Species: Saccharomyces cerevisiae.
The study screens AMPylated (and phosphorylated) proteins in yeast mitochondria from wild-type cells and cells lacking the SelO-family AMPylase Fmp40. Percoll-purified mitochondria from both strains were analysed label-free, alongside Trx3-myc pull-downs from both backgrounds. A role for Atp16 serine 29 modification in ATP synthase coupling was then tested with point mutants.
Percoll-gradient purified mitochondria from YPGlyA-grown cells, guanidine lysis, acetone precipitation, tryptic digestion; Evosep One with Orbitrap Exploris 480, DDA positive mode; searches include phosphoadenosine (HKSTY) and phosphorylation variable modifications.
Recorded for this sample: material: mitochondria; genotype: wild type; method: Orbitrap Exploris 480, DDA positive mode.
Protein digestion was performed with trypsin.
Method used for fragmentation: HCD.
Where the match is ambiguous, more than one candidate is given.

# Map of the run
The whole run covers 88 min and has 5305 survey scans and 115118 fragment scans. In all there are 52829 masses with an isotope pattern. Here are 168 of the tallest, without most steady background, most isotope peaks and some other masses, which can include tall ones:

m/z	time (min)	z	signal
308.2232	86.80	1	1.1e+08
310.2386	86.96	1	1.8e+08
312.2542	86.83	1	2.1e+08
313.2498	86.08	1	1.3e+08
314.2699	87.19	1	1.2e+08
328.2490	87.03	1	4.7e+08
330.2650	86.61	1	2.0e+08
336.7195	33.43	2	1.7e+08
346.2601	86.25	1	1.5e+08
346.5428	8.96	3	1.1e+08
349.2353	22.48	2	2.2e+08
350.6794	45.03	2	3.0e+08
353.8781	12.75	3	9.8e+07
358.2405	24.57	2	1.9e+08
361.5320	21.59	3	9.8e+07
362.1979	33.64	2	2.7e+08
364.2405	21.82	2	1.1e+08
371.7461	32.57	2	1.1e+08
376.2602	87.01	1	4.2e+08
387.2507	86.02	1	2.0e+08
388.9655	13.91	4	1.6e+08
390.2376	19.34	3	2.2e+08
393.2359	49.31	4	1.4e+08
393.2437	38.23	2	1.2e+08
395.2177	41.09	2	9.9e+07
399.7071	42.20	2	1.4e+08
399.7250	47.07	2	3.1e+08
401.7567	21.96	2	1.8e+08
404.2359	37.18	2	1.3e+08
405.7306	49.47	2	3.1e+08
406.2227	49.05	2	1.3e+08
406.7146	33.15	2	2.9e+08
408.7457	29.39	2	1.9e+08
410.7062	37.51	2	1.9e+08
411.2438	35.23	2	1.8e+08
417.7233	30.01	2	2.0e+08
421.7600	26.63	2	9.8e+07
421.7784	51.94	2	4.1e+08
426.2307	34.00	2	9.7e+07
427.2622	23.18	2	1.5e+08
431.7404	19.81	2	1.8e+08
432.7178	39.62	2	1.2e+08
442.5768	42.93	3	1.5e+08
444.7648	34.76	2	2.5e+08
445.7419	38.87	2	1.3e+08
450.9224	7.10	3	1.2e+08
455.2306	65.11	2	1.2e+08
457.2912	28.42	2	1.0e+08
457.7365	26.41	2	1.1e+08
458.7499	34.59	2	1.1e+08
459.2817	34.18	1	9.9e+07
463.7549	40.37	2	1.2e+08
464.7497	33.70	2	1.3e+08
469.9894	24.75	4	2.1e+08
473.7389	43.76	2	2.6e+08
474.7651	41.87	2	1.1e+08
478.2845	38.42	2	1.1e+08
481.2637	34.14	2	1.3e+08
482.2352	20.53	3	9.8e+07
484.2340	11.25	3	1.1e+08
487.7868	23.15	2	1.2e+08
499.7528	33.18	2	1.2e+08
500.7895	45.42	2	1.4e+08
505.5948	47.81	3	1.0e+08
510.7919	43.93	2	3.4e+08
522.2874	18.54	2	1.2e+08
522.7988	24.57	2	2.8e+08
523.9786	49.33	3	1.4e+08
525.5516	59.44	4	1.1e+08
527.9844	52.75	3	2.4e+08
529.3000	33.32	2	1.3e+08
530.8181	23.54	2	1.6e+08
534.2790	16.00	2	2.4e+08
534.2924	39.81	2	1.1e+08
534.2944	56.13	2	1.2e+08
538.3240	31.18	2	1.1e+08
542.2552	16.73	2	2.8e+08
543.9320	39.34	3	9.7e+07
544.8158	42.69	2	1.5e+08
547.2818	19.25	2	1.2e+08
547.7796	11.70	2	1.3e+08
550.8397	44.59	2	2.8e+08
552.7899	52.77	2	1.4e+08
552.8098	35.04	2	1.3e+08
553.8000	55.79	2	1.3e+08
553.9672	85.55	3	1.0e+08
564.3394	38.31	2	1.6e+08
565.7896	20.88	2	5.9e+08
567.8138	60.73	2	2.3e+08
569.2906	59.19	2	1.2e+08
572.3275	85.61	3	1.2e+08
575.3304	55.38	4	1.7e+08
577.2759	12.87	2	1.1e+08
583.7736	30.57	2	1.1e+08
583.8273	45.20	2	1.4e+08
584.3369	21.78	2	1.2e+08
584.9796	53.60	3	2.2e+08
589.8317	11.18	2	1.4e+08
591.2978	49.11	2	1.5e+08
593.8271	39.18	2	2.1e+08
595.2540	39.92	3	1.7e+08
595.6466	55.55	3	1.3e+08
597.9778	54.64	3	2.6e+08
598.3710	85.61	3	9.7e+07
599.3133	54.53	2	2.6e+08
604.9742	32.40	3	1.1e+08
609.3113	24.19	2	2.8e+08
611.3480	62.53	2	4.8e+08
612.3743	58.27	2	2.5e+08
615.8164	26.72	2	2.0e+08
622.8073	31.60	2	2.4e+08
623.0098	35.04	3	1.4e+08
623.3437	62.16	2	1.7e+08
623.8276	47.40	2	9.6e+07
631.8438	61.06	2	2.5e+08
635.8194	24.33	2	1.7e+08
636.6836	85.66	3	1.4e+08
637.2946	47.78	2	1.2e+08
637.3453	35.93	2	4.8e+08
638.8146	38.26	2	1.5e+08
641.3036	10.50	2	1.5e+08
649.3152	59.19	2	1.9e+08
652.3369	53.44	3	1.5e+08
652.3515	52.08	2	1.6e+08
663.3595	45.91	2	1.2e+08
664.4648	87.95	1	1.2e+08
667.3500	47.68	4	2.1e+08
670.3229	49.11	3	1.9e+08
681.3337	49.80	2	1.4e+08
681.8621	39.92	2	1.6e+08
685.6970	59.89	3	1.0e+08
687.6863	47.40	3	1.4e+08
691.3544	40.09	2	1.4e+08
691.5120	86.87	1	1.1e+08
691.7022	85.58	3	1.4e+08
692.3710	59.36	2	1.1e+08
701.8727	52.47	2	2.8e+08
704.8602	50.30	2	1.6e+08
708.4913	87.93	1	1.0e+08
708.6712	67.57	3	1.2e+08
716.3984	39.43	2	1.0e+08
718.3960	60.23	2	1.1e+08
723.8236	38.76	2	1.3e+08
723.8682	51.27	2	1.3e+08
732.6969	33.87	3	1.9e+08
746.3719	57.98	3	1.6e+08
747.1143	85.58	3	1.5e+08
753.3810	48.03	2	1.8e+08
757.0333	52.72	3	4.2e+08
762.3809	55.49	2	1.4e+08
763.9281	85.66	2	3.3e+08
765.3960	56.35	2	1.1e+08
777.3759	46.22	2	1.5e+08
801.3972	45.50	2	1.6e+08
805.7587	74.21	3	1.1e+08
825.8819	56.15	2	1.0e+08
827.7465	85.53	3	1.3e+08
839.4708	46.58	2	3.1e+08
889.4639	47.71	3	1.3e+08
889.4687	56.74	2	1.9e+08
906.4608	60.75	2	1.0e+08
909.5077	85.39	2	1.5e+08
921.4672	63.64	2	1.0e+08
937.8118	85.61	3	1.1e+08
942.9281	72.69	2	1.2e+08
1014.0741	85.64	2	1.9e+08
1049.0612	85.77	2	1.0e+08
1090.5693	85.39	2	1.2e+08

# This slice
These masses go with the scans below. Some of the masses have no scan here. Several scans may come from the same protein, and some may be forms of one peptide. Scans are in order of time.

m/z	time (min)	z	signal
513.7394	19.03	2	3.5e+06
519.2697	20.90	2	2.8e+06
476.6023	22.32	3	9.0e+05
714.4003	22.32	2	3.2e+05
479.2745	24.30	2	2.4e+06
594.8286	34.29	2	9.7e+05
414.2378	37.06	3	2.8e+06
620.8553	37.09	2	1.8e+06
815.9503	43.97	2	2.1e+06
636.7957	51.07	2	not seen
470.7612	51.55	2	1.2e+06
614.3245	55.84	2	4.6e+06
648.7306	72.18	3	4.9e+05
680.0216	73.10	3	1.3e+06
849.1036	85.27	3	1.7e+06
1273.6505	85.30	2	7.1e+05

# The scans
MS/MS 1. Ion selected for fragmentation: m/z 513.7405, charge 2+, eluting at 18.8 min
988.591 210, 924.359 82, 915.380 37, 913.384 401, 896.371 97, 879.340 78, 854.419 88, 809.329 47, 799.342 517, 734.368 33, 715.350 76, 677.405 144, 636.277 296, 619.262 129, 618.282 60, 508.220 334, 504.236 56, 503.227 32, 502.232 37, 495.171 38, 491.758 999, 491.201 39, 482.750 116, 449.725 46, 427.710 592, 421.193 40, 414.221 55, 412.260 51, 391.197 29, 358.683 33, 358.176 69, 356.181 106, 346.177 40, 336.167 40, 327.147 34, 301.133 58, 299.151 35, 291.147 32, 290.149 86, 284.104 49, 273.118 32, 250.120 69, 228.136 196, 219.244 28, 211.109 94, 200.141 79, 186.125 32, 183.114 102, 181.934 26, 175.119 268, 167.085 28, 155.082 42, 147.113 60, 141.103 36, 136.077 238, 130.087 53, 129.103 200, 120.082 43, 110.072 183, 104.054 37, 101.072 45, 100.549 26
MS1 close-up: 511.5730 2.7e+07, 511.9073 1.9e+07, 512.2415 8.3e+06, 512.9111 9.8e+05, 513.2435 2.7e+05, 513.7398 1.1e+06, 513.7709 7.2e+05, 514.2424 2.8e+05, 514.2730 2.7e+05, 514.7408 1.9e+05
Fragment ions: y1 = 175.12, y2 = 290.15, y3 = 421.19, y4 = 508.22, y5 = 636.28, y6 = 799.34, y7 = 913.38, b2 = 228.14, b3 = 391.20, y2-NH3 = 273.12, y4-NH3 = 491.20, y5-NH3 = 619.26, y7-NH3 = 896.37, b2-NH3 = 211.11, b4-NH3 = 502.23, a2 = 200.14, immonium Q = 101.07, immonium M = 104.05, immonium Y = 136.08
Interpretation: INYQSMDR 0.99
From: Phenylalanine--tRNA ligase, mitochondrial (MSF1, P08425)

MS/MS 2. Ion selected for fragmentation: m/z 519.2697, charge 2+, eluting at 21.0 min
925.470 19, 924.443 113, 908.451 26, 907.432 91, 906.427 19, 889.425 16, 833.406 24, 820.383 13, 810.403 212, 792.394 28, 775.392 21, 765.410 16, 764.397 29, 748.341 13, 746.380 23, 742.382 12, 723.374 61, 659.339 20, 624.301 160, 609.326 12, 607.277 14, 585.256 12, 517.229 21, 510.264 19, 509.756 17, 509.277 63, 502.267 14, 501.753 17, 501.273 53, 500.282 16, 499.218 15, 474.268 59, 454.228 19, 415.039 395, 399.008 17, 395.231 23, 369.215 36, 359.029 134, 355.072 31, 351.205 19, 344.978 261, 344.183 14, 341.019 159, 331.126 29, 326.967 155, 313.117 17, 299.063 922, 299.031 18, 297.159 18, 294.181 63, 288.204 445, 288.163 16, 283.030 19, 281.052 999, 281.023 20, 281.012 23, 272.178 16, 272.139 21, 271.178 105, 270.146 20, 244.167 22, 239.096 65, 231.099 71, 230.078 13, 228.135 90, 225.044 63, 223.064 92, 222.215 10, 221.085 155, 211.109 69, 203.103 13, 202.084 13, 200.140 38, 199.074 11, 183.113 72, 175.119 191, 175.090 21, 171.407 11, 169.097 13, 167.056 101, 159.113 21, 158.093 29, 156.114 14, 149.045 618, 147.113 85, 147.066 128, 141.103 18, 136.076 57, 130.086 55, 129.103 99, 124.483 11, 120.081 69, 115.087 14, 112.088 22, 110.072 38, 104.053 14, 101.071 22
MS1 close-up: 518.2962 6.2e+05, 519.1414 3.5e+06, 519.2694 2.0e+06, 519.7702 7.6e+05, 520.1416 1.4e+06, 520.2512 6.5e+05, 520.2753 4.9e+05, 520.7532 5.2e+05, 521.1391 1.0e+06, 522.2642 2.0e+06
Fragment ions: y1 = 147.11, y2 = 294.18, y3 = 395.23, y4 = 509.28, y5 = 624.30, y6 = 723.37, y7 = 810.40, y8 = 924.44, b2 = 228.14, y1-H2O = 129.10, y1-NH3 = 130.09, y5-NH3 = 607.28, y7-H2O = 792.39, y8-H2O = 906.43, b2-NH3 = 211.11, b3-H2O = 297.16, a2 = 200.14, precursor-H2O++ = 510.26, immonium F = 120.08
Interpretation: LNSVDNTFK 0.99
From: Phenylalanine--tRNA ligase, mitochondrial (MSF1, P08425)

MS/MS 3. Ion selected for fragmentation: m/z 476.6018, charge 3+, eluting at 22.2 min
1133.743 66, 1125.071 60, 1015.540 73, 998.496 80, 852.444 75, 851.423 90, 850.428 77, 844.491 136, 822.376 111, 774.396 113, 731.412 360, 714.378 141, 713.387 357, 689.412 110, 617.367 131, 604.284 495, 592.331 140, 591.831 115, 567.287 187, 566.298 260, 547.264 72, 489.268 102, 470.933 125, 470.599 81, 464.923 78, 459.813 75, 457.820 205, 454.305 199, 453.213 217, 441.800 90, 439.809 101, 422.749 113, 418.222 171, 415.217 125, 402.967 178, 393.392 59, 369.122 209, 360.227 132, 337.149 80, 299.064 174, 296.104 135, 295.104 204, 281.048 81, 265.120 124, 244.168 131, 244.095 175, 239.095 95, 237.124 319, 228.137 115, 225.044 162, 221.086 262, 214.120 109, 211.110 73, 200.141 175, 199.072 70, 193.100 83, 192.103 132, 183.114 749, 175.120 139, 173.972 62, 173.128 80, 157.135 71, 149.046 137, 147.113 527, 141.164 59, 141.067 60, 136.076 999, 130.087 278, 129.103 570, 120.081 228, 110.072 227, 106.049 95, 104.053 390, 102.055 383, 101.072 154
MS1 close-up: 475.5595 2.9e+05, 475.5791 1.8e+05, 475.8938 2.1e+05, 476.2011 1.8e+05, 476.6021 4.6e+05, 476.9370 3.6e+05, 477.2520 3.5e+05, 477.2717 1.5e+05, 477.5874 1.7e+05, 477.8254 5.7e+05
Fragment ions: y1 = 147.11, y3 = 360.23, y4 = 489.27, y5 = 617.37, y6 = 731.41, y7 = 844.49, y7++ = 422.75, b2 = 228.14, y1-H2O = 129.10, y1-NH3 = 130.09, y6-H2O = 713.39, y6-NH3 = 714.38, y10-H2O++ = 591.83, y10-NH3++ = 592.33, b2-NH3 = 211.11, b4-H2O = 453.21, b5-H2O = 566.30, b5-NH3 = 567.29, a1 = 101.07, a2 = 200.14, precursor-H2O+++ = 470.60, precursor-NH3+++ = 470.93, immonium E = 102.06
Interpretation: QVENLLNKENVK 0.99
From: Phenylalanine--tRNA ligase, mitochondrial (MSF1, P08425)
Likely co-fragmented peptide: RFNEGLGLQHMK [z=3] - y3 = 415.22, b3 = 418.22, b4 = 547.26, b5 = 604.28, b7 = 774.40, b9 = 1015.54

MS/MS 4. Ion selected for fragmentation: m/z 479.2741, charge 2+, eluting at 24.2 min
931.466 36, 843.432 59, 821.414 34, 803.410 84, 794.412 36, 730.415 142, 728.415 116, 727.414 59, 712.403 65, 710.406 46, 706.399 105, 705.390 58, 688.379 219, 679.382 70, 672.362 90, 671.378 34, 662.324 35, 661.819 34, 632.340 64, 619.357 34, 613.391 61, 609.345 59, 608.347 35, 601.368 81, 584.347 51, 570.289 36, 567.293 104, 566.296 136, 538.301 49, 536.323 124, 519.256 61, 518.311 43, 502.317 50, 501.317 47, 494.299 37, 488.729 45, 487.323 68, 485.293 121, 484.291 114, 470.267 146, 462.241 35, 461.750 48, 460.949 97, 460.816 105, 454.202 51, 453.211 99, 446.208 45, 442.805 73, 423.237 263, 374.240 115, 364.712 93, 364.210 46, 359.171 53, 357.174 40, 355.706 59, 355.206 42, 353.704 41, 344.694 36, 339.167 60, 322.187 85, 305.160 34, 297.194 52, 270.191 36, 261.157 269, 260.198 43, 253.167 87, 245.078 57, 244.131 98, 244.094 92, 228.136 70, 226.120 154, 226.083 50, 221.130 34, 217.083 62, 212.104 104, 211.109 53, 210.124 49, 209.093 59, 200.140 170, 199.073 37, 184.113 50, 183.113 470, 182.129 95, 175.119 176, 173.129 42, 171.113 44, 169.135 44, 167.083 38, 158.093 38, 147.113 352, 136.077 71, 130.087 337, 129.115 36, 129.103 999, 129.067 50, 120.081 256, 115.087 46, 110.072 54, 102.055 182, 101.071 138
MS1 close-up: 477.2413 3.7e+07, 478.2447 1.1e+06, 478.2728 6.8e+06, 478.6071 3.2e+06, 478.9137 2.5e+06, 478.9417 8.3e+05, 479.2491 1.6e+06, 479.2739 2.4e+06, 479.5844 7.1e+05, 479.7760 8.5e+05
Compared with scan 3, the neutral mass is about 470.25 Da lighter. The peaks in common include that scan's b2 and y1. Moved by the same mass: that scan's y6 to 261.16 (y2 here), y7 to 374.24 (y3 here).
Fragment ions: y1 = 147.11, y2 = 261.16, y3 = 374.24, y4 = 487.32, y5 = 601.37, y6 = 730.42, b2 = 228.14, b3 = 357.17, y1-H2O = 129.10, y1-NH3 = 130.09, y2-NH3 = 244.13, y5-NH3 = 584.35, y6-H2O = 712.40, b2-H2O = 210.12, b2-NH3 = 211.11, b3-H2O = 339.17, b4-H2O = 453.21, b5-H2O = 566.30, b6-H2O = 679.38, b7-NH3 = 794.41, a1 = 101.07, a2 = 200.14, precursor-H2O++ = 470.27, immonium E = 102.06
Interpretation: QVENLLNK 0.99
From: Phenylalanine--tRNA ligase, mitochondrial (MSF1, P08425)
Likely co-fragmented peptide: IRVDKDPNFSIK [z=3] - y2 = 260.20, b2 = 270.19, b4 = 484.29, y4 = 494.30, y6 = 705.39, b6 = 727.41

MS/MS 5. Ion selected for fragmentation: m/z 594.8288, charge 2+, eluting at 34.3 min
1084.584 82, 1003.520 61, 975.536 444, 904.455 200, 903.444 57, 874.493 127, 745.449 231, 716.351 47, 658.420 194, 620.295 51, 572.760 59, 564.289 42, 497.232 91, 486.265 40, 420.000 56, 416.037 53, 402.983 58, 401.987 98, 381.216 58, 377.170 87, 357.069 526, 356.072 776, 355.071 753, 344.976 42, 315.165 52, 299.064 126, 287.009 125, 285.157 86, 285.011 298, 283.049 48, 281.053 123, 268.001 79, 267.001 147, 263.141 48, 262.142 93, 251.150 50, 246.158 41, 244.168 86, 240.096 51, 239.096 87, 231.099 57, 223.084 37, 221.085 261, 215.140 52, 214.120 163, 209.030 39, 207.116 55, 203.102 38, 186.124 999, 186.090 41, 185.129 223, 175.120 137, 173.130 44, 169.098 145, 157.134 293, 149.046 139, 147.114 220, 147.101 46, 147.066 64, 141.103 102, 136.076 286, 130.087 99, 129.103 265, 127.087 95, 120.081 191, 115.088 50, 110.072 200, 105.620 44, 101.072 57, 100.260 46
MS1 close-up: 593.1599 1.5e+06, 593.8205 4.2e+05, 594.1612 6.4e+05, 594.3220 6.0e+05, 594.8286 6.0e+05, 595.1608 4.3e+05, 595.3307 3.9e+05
Fragment ions: y1 = 147.11, y6 = 658.42, y7 = 745.45, y8 = 874.49, y9 = 975.54, b2 = 214.12, b3 = 315.17, y1-H2O = 129.10, y1-NH3 = 130.09, a2 = 186.12
Interpretation: NVTESPTSLIK 0.99
From: Ubiquitin carboxyl-terminal hydrolase 16 (UBP16, Q02863)

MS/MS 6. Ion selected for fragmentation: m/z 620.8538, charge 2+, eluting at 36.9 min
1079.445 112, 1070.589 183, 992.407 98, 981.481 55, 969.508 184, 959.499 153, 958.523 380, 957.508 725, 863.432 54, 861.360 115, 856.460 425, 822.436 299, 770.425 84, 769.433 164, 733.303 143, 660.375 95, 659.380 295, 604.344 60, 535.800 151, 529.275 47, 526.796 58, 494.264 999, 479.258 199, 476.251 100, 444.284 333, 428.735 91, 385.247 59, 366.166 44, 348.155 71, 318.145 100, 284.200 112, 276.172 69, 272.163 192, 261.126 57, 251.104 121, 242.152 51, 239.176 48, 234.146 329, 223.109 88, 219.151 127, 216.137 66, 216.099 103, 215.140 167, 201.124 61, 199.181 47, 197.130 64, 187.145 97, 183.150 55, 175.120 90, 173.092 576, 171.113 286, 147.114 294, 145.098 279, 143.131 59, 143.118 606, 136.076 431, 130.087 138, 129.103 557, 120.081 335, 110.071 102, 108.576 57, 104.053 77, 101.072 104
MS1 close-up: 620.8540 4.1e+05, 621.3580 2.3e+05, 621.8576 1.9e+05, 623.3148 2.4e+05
Fragment ions: y1 = 147.11, y2 = 234.15, y4 = 494.26, y6 = 769.43, y7 = 856.46, y7++ = 428.74, y8 = 957.51, y8++ = 479.26, y9 = 1070.59, y9++ = 535.80, b2 = 171.11, b3 = 284.20, b4 = 385.25, y1-H2O = 129.10, y1-NH3 = 130.09, y2-H2O = 216.14, y4-H2O = 476.25, y5-H2O = 604.34, y9-H2O++ = 526.80, a2 = 143.12, internal-IT-CO = 187.15, internal-IT-H2O = 197.13, internal-IT = 215.14, internal-YS-CO = 223.11, internal-YS = 251.10, internal-PY = 261.13, internal-FK = 276.17, internal-PYS = 348.16, immonium F = 120.08, immonium Y = 136.08
Interpretation: GLITSFKPYSK 0.99
From: Phenylalanine--tRNA ligase, mitochondrial (MSF1, P08425)

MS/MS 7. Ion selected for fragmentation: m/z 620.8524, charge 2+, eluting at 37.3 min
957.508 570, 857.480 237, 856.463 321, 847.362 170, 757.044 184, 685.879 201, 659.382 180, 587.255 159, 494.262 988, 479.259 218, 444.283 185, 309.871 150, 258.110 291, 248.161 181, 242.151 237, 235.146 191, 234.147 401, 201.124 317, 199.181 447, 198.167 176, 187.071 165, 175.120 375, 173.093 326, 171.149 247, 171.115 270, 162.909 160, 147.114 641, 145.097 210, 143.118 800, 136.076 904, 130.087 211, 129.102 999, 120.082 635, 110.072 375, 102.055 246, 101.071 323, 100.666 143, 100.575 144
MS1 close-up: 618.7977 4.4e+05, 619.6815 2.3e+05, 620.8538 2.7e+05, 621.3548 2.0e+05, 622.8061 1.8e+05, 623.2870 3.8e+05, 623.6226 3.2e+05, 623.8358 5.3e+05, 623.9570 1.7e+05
The same precursor as scan 6 and at about the same time. Recurring here: scan 6's b2, y1, y2, y4, y7, y8 and y8++.
Fragment ions: y1 = 147.11, y2 = 234.15, y4 = 494.26, y7 = 856.46, y8 = 957.51, y8++ = 479.26, b2 = 171.12, y1-H2O = 129.10, y1-NH3 = 130.09, a2 = 143.12, immonium F = 120.08, immonium Y = 136.08
Interpretation: GLITSFKPYSK 0.99
From: Phenylalanine--tRNA ligase, mitochondrial (MSF1, P08425)

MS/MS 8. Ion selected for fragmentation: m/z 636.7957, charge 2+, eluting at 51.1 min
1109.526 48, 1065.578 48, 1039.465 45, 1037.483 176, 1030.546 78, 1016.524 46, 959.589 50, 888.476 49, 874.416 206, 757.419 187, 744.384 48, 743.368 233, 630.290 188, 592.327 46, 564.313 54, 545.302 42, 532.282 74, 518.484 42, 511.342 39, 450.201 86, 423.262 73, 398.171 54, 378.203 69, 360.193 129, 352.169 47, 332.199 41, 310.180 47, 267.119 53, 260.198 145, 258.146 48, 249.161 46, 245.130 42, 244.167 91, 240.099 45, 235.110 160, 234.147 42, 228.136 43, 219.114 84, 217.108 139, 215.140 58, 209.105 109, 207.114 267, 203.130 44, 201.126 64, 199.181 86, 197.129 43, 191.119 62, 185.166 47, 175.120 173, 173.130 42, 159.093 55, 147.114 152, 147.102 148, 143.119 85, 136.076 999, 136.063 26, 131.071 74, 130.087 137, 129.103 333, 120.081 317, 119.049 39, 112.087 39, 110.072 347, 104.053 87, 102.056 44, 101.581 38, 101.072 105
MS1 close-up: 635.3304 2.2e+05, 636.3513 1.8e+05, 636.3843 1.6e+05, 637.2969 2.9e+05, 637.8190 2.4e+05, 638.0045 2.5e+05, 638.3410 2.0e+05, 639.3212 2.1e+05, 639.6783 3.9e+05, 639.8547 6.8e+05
Fragment ions: y1 = 175.12, y4 = 630.29, y5 = 743.37, y6 = 874.42, y7 = 1037.48, b2 = 235.11, b3 = 398.17, y3-NH3 = 450.20, a2 = 207.11, immonium E = 102.06, immonium M = 104.05, immonium R-NH3 = 112.09, immonium Y = 136.08
Interpretation: YAYMLYYER picked at isotope +1 0.99
From: Ubiquitin carboxyl-terminal hydrolase 16 (UBP16, Q02863)

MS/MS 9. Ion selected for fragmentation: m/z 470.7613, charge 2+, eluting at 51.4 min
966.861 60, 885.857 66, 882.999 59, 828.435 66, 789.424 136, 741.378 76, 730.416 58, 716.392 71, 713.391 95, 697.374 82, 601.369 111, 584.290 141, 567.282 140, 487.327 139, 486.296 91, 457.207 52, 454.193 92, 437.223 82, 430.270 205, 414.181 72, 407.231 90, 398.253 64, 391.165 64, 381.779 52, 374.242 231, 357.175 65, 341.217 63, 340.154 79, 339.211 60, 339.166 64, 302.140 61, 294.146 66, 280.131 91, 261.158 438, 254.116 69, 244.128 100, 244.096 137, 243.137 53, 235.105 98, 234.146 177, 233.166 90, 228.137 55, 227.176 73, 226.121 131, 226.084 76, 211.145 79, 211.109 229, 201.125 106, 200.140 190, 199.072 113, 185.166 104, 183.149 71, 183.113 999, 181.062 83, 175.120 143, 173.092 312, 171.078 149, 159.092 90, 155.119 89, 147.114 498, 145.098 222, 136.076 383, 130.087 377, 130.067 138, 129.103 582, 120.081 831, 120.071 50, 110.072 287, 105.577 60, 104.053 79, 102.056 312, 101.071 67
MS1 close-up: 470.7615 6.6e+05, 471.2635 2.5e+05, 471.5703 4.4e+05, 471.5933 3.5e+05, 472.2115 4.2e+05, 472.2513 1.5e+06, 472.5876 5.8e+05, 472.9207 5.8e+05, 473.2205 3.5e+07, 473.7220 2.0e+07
Against scan 4, the neutral mass is about 17.03 Da lighter. Recurring here: scan 4's y1, y2, y3, y4, y5 and y6. Shifted by that mass: scan 4's b2 to 211.11, b3 to 340.15.
Fragment ions: y1 = 147.11, y2 = 261.16, y3 = 374.24, y4 = 487.33, y5 = 601.37, y6 = 730.42, b2 = 211.11, b3 = 340.15, b4 = 454.19, b5 = 567.28, y1-H2O = 129.10, y1-NH3 = 130.09, y2-NH3 = 244.13, y6-NH3 = 713.39, a2 = 183.11, immonium Q = 101.07, immonium E = 102.06
Interpretation: (-17.03)-QVENLLNK 0.99
From: Phenylalanine--tRNA ligase, mitochondrial (MSF1, P08425)

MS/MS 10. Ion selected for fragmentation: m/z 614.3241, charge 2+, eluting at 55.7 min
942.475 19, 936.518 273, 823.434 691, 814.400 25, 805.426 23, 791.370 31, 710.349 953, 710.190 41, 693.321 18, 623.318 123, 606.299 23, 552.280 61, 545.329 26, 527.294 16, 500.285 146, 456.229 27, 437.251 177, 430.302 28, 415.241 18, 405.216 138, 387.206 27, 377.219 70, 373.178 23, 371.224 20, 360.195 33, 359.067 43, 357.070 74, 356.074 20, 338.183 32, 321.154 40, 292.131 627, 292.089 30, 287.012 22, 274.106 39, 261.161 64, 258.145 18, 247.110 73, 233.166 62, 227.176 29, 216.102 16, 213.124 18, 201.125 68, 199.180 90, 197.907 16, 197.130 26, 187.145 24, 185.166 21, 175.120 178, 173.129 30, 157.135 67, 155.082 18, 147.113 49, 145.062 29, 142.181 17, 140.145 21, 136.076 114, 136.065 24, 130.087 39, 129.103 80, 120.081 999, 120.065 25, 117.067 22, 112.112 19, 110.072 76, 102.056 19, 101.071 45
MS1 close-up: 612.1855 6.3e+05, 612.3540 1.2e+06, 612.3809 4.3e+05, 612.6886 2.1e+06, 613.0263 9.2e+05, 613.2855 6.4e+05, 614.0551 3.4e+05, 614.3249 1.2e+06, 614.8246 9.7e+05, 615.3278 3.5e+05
Fragment ions: y1 = 175.12, y2 = 338.18, y3 = 437.25, y4 = 552.28, y5 = 623.32, y6 = 710.35, y7 = 823.43, y8 = 936.52, b2 = 145.06, b3 = 292.13, b4 = 405.22, y2-NH3 = 321.15, y6-NH3 = 693.32, y7-H2O = 805.43, b4-H2O = 387.21, b5-H2O = 500.29, a2 = 117.07, a4 = 377.22, internal-IS-CO = 173.13, internal-LI-CO = 199.18, internal-IS = 201.13, internal-LI = 227.18, internal-FL-CO = 233.17, internal-FL = 261.16, internal-SAD = 274.11, immonium F = 120.08, immonium Y = 136.08
Interpretation: SGFLISADVYR 0.99
From: Phenylalanine--tRNA ligase, mitochondrial (MSF1, P08425)

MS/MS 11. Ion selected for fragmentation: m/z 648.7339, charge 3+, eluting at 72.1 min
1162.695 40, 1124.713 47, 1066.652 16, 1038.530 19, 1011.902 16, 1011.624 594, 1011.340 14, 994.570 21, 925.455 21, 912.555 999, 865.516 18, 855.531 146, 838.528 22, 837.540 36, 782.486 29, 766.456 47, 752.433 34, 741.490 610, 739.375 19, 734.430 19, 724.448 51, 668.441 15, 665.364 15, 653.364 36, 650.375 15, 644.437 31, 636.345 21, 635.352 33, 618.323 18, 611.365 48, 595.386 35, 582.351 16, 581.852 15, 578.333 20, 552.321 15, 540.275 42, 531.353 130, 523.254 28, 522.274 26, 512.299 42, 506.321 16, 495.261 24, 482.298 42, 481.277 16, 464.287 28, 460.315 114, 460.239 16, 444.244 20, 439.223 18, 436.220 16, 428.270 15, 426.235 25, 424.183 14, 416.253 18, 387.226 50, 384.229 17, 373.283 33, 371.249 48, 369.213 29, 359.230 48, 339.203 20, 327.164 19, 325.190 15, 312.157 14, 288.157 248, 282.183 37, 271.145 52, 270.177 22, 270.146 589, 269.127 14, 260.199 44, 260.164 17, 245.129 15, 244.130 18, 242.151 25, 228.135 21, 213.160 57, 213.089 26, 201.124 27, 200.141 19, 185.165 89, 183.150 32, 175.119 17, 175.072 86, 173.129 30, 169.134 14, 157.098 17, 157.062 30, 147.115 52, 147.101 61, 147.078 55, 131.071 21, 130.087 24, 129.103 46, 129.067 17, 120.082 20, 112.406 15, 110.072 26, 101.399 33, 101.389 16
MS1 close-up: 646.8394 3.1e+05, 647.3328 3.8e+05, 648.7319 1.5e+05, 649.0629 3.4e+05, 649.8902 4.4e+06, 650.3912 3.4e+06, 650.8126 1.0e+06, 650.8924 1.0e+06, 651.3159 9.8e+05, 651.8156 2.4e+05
Fragment ions: y1 = 175.12, y4 = 512.30, y5 = 611.37, y6 = 724.45, y7 = 837.54, y10 = 1162.70, y10++ = 581.85, b2 = 244.13, b7 = 782.49, b9 = 994.57, y2-NH3 = 245.13, y4-NH3 = 495.26, b3-H2O = 325.19, immonium H = 110.07, y10++ isotope = 582.35
Interpretation: KDVVVQLPDILIVHLSR 0.90
From: Ubiquitin carboxyl-terminal hydrolase 16 (UBP16, Q02863)

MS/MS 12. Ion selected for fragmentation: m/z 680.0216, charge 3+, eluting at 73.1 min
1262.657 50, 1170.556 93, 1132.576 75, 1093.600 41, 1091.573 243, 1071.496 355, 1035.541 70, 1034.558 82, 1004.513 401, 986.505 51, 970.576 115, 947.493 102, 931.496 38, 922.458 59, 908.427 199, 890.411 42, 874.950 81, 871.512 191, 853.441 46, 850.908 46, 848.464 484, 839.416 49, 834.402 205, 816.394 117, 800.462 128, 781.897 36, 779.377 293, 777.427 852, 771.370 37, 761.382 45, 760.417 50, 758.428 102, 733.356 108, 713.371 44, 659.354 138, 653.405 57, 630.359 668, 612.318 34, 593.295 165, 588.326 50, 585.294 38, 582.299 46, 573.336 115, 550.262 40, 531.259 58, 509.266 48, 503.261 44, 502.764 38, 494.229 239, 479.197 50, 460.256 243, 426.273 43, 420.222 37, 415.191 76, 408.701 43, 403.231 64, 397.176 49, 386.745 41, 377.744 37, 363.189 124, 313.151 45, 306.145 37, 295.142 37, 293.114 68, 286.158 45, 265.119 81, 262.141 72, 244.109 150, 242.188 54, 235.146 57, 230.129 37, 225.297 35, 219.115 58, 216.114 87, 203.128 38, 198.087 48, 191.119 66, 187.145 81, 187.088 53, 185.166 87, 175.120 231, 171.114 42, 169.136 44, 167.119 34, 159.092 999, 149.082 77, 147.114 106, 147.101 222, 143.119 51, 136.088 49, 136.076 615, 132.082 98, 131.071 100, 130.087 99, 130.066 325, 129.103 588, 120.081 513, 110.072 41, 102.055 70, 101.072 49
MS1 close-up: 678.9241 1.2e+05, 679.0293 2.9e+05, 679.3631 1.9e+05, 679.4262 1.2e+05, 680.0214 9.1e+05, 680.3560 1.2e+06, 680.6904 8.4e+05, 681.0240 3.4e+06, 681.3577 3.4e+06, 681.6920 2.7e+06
Fragment ions: y1 = 175.12, y3 = 403.23, y4 = 460.26, y5 = 573.34, y6 = 630.36, y7 = 777.43, y8 = 848.46, y9 = 1034.56, y10 = 1091.57, y14++ = 761.38, b4 = 420.22, b7 = 733.36, b8 = 834.40, b9 = 947.49, b10 = 1004.51, b10++ = 502.76, b17++ = 874.95, y9-NH3++ = 509.27, b8-H2O = 816.39, b8-H2O++ = 408.70, b10-H2O = 986.51, a2 = 101.07, internal-IG-CO = 143.12, internal-IG = 171.11, internal-AF-CO = 191.12, internal-GW-CO = 216.11, internal-AF = 219.12, internal-GW = 244.11, internal-PSETIG = 585.29, immonium E = 102.06, immonium F = 120.08, immonium Y = 136.08, immonium W = 159.09, b10++ isotope = 503.26
Interpretation: AGYKPSETIGWAFGLGLDR 0.99
From: Phenylalanine--tRNA ligase, mitochondrial (MSF1, P08425)

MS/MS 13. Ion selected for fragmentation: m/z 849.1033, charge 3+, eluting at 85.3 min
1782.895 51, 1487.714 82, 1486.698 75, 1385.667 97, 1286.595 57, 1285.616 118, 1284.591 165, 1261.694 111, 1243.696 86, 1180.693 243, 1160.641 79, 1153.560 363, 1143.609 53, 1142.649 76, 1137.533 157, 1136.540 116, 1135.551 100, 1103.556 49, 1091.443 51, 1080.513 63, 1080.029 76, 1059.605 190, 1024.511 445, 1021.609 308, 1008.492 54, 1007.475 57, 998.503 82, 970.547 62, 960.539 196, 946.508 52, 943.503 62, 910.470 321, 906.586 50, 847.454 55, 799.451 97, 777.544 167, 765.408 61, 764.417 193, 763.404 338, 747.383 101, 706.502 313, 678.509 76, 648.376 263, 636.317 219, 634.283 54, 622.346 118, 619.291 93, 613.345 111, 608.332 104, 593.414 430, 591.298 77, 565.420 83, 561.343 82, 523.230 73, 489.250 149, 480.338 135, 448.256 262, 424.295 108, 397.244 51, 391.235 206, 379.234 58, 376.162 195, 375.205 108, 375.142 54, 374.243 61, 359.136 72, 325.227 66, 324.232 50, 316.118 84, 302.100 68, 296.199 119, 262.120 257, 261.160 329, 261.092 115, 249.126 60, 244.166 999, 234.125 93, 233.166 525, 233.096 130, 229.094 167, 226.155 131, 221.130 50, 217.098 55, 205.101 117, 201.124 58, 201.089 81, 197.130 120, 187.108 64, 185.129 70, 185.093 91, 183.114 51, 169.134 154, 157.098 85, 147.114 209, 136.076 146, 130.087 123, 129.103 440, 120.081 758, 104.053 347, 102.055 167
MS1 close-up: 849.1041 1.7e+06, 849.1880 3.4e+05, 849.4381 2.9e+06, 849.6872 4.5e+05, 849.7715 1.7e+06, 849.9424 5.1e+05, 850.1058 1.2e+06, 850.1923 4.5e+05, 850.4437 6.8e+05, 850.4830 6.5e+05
Fragment ions: y1 = 147.11, y2 = 244.17, y3 = 391.24, y4 = 448.26, y5 = 561.34, y6 = 648.38, y7 = 763.40, y8 = 910.47, y9 = 1024.51, y10 = 1153.56, y11 = 1284.59, y12 = 1385.67, y13 = 1486.70, b2 = 261.16, b3 = 375.21, b4 = 489.25, b5 = 636.32, b6 = 764.42, b8 = 960.54, b9 = 1059.61, b10 = 1160.64, b11 = 1261.69, b15 = 1782.90, y1-H2O = 129.10, y1-NH3 = 130.09, y2-H2O = 226.16, y9-NH3 = 1007.48, y10-H2O = 1135.55, y10-NH3 = 1136.54, y11-NH3++ = 634.28, b5-NH3 = 619.29, b6-NH3 = 747.38, b8-NH3 = 943.50, b10-H2O = 1142.65, b10-NH3 = 1143.61, b11-H2O = 1243.70, b11-H2O++ = 622.35, a2 = 233.17, internal-PV-CO = 169.13, internal-VT-H2O = 183.11, internal-PV = 197.13, internal-VT = 201.12, internal-TM-CO = 205.10, internal-NN = 229.09, internal-TM = 233.10, internal-FN-CO = 234.13, internal-ME = 261.09, internal-FN = 262.12, internal-PVV = 296.20, internal-KPV = 325.23, internal-FNN = 376.16, internal-PVVT = 397.24, internal-KPVV = 424.30, internal-FNNF = 523.23, immonium E = 102.06, immonium M = 104.05, immonium F = 120.08, y10-NH3 isotope = 1137.53
Interpretation: IFNNFKPVVTTMENFDSLGFPK 0.99
From: Phenylalanine--tRNA ligase, mitochondrial (MSF1, P08425)

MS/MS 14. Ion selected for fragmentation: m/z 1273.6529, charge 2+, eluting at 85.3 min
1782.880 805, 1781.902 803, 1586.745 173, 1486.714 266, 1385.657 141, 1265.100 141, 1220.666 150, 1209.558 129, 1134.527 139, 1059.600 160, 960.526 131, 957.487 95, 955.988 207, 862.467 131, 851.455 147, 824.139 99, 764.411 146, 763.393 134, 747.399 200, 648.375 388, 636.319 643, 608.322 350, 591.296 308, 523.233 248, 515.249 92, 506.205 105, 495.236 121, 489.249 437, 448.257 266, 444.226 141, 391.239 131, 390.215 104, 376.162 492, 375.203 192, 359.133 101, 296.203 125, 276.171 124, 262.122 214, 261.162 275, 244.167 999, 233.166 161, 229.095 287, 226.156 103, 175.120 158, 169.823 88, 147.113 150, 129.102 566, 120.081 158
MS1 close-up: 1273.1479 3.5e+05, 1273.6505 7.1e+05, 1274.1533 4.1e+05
Fragment ions: y1 = 147.11, y2 = 244.17, y3 = 391.24, y4 = 448.26, y6 = 648.38, y7 = 763.39, y12 = 1385.66, y13 = 1486.71, y16 = 1781.90, b2 = 261.16, b3 = 375.20, b4 = 489.25, b5 = 636.32, b6 = 764.41, b8 = 960.53, b9 = 1059.60, b15 = 1782.88, y1-H2O = 129.10, y2-H2O = 226.16, a2 = 233.17, a5 = 608.32, internal-NN = 229.10, internal-FN = 262.12, internal-FK = 276.17, internal-FNN = 376.16, internal-NFK = 390.22, internal-FNNF = 523.23, immonium F = 120.08
Interpretation: IFNNFKPVVTTMENFDSLGFPK picked at isotope +1 0.98
From: Phenylalanine--tRNA ligase, mitochondrial (MSF1, P08425)

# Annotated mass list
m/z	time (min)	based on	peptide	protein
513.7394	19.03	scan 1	INYQSMDR	MSF1
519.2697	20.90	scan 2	LNSVDNTFK	MSF1
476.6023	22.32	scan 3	QVENLLNKENVK	MSF1
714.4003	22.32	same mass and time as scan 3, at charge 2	QVENLLNKENVK	MSF1
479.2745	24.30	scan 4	QVENLLNK	MSF1
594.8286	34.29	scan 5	NVTESPTSLIK	UBP16
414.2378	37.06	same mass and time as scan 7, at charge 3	GLITSFKPYSK	MSF1
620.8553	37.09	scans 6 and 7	GLITSFKPYSK	MSF1
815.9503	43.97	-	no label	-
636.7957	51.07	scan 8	YAYMLYYER picked at isotope +1	UBP16
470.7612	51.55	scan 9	(-17.03)-QVENLLNK	MSF1
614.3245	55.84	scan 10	SGFLISADVYR	MSF1
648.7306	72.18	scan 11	KDVVVQLPDILIVHLSR	UBP16
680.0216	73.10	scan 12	AGYKPSETIGWAFGLGLDR	MSF1
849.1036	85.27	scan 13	IFNNFKPVVTTMENFDSLGFPK	MSF1
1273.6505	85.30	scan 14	IFNNFKPVVTTMENFDSLGFPK picked at isotope +1	MSF1

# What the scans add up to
- Scans 1, 2, 3, 4, 6, 7, 9, 10, 12, 13 and 14: 8 peptides of Phenylalanine--tRNA ligase, mitochondrial (MSF1, P08425). These scans cover residues 72-102, 145-155, 200-211, 317-335, 363-373 and 435-442 of its 469 residues.
- Scans 5, 8 and 11: 3 peptides of Ubiquitin carboxyl-terminal hydrolase 16 (UBP16, Q02863). These scans cover residues 6-16, 333-349 and 488-496 of its 499 residues.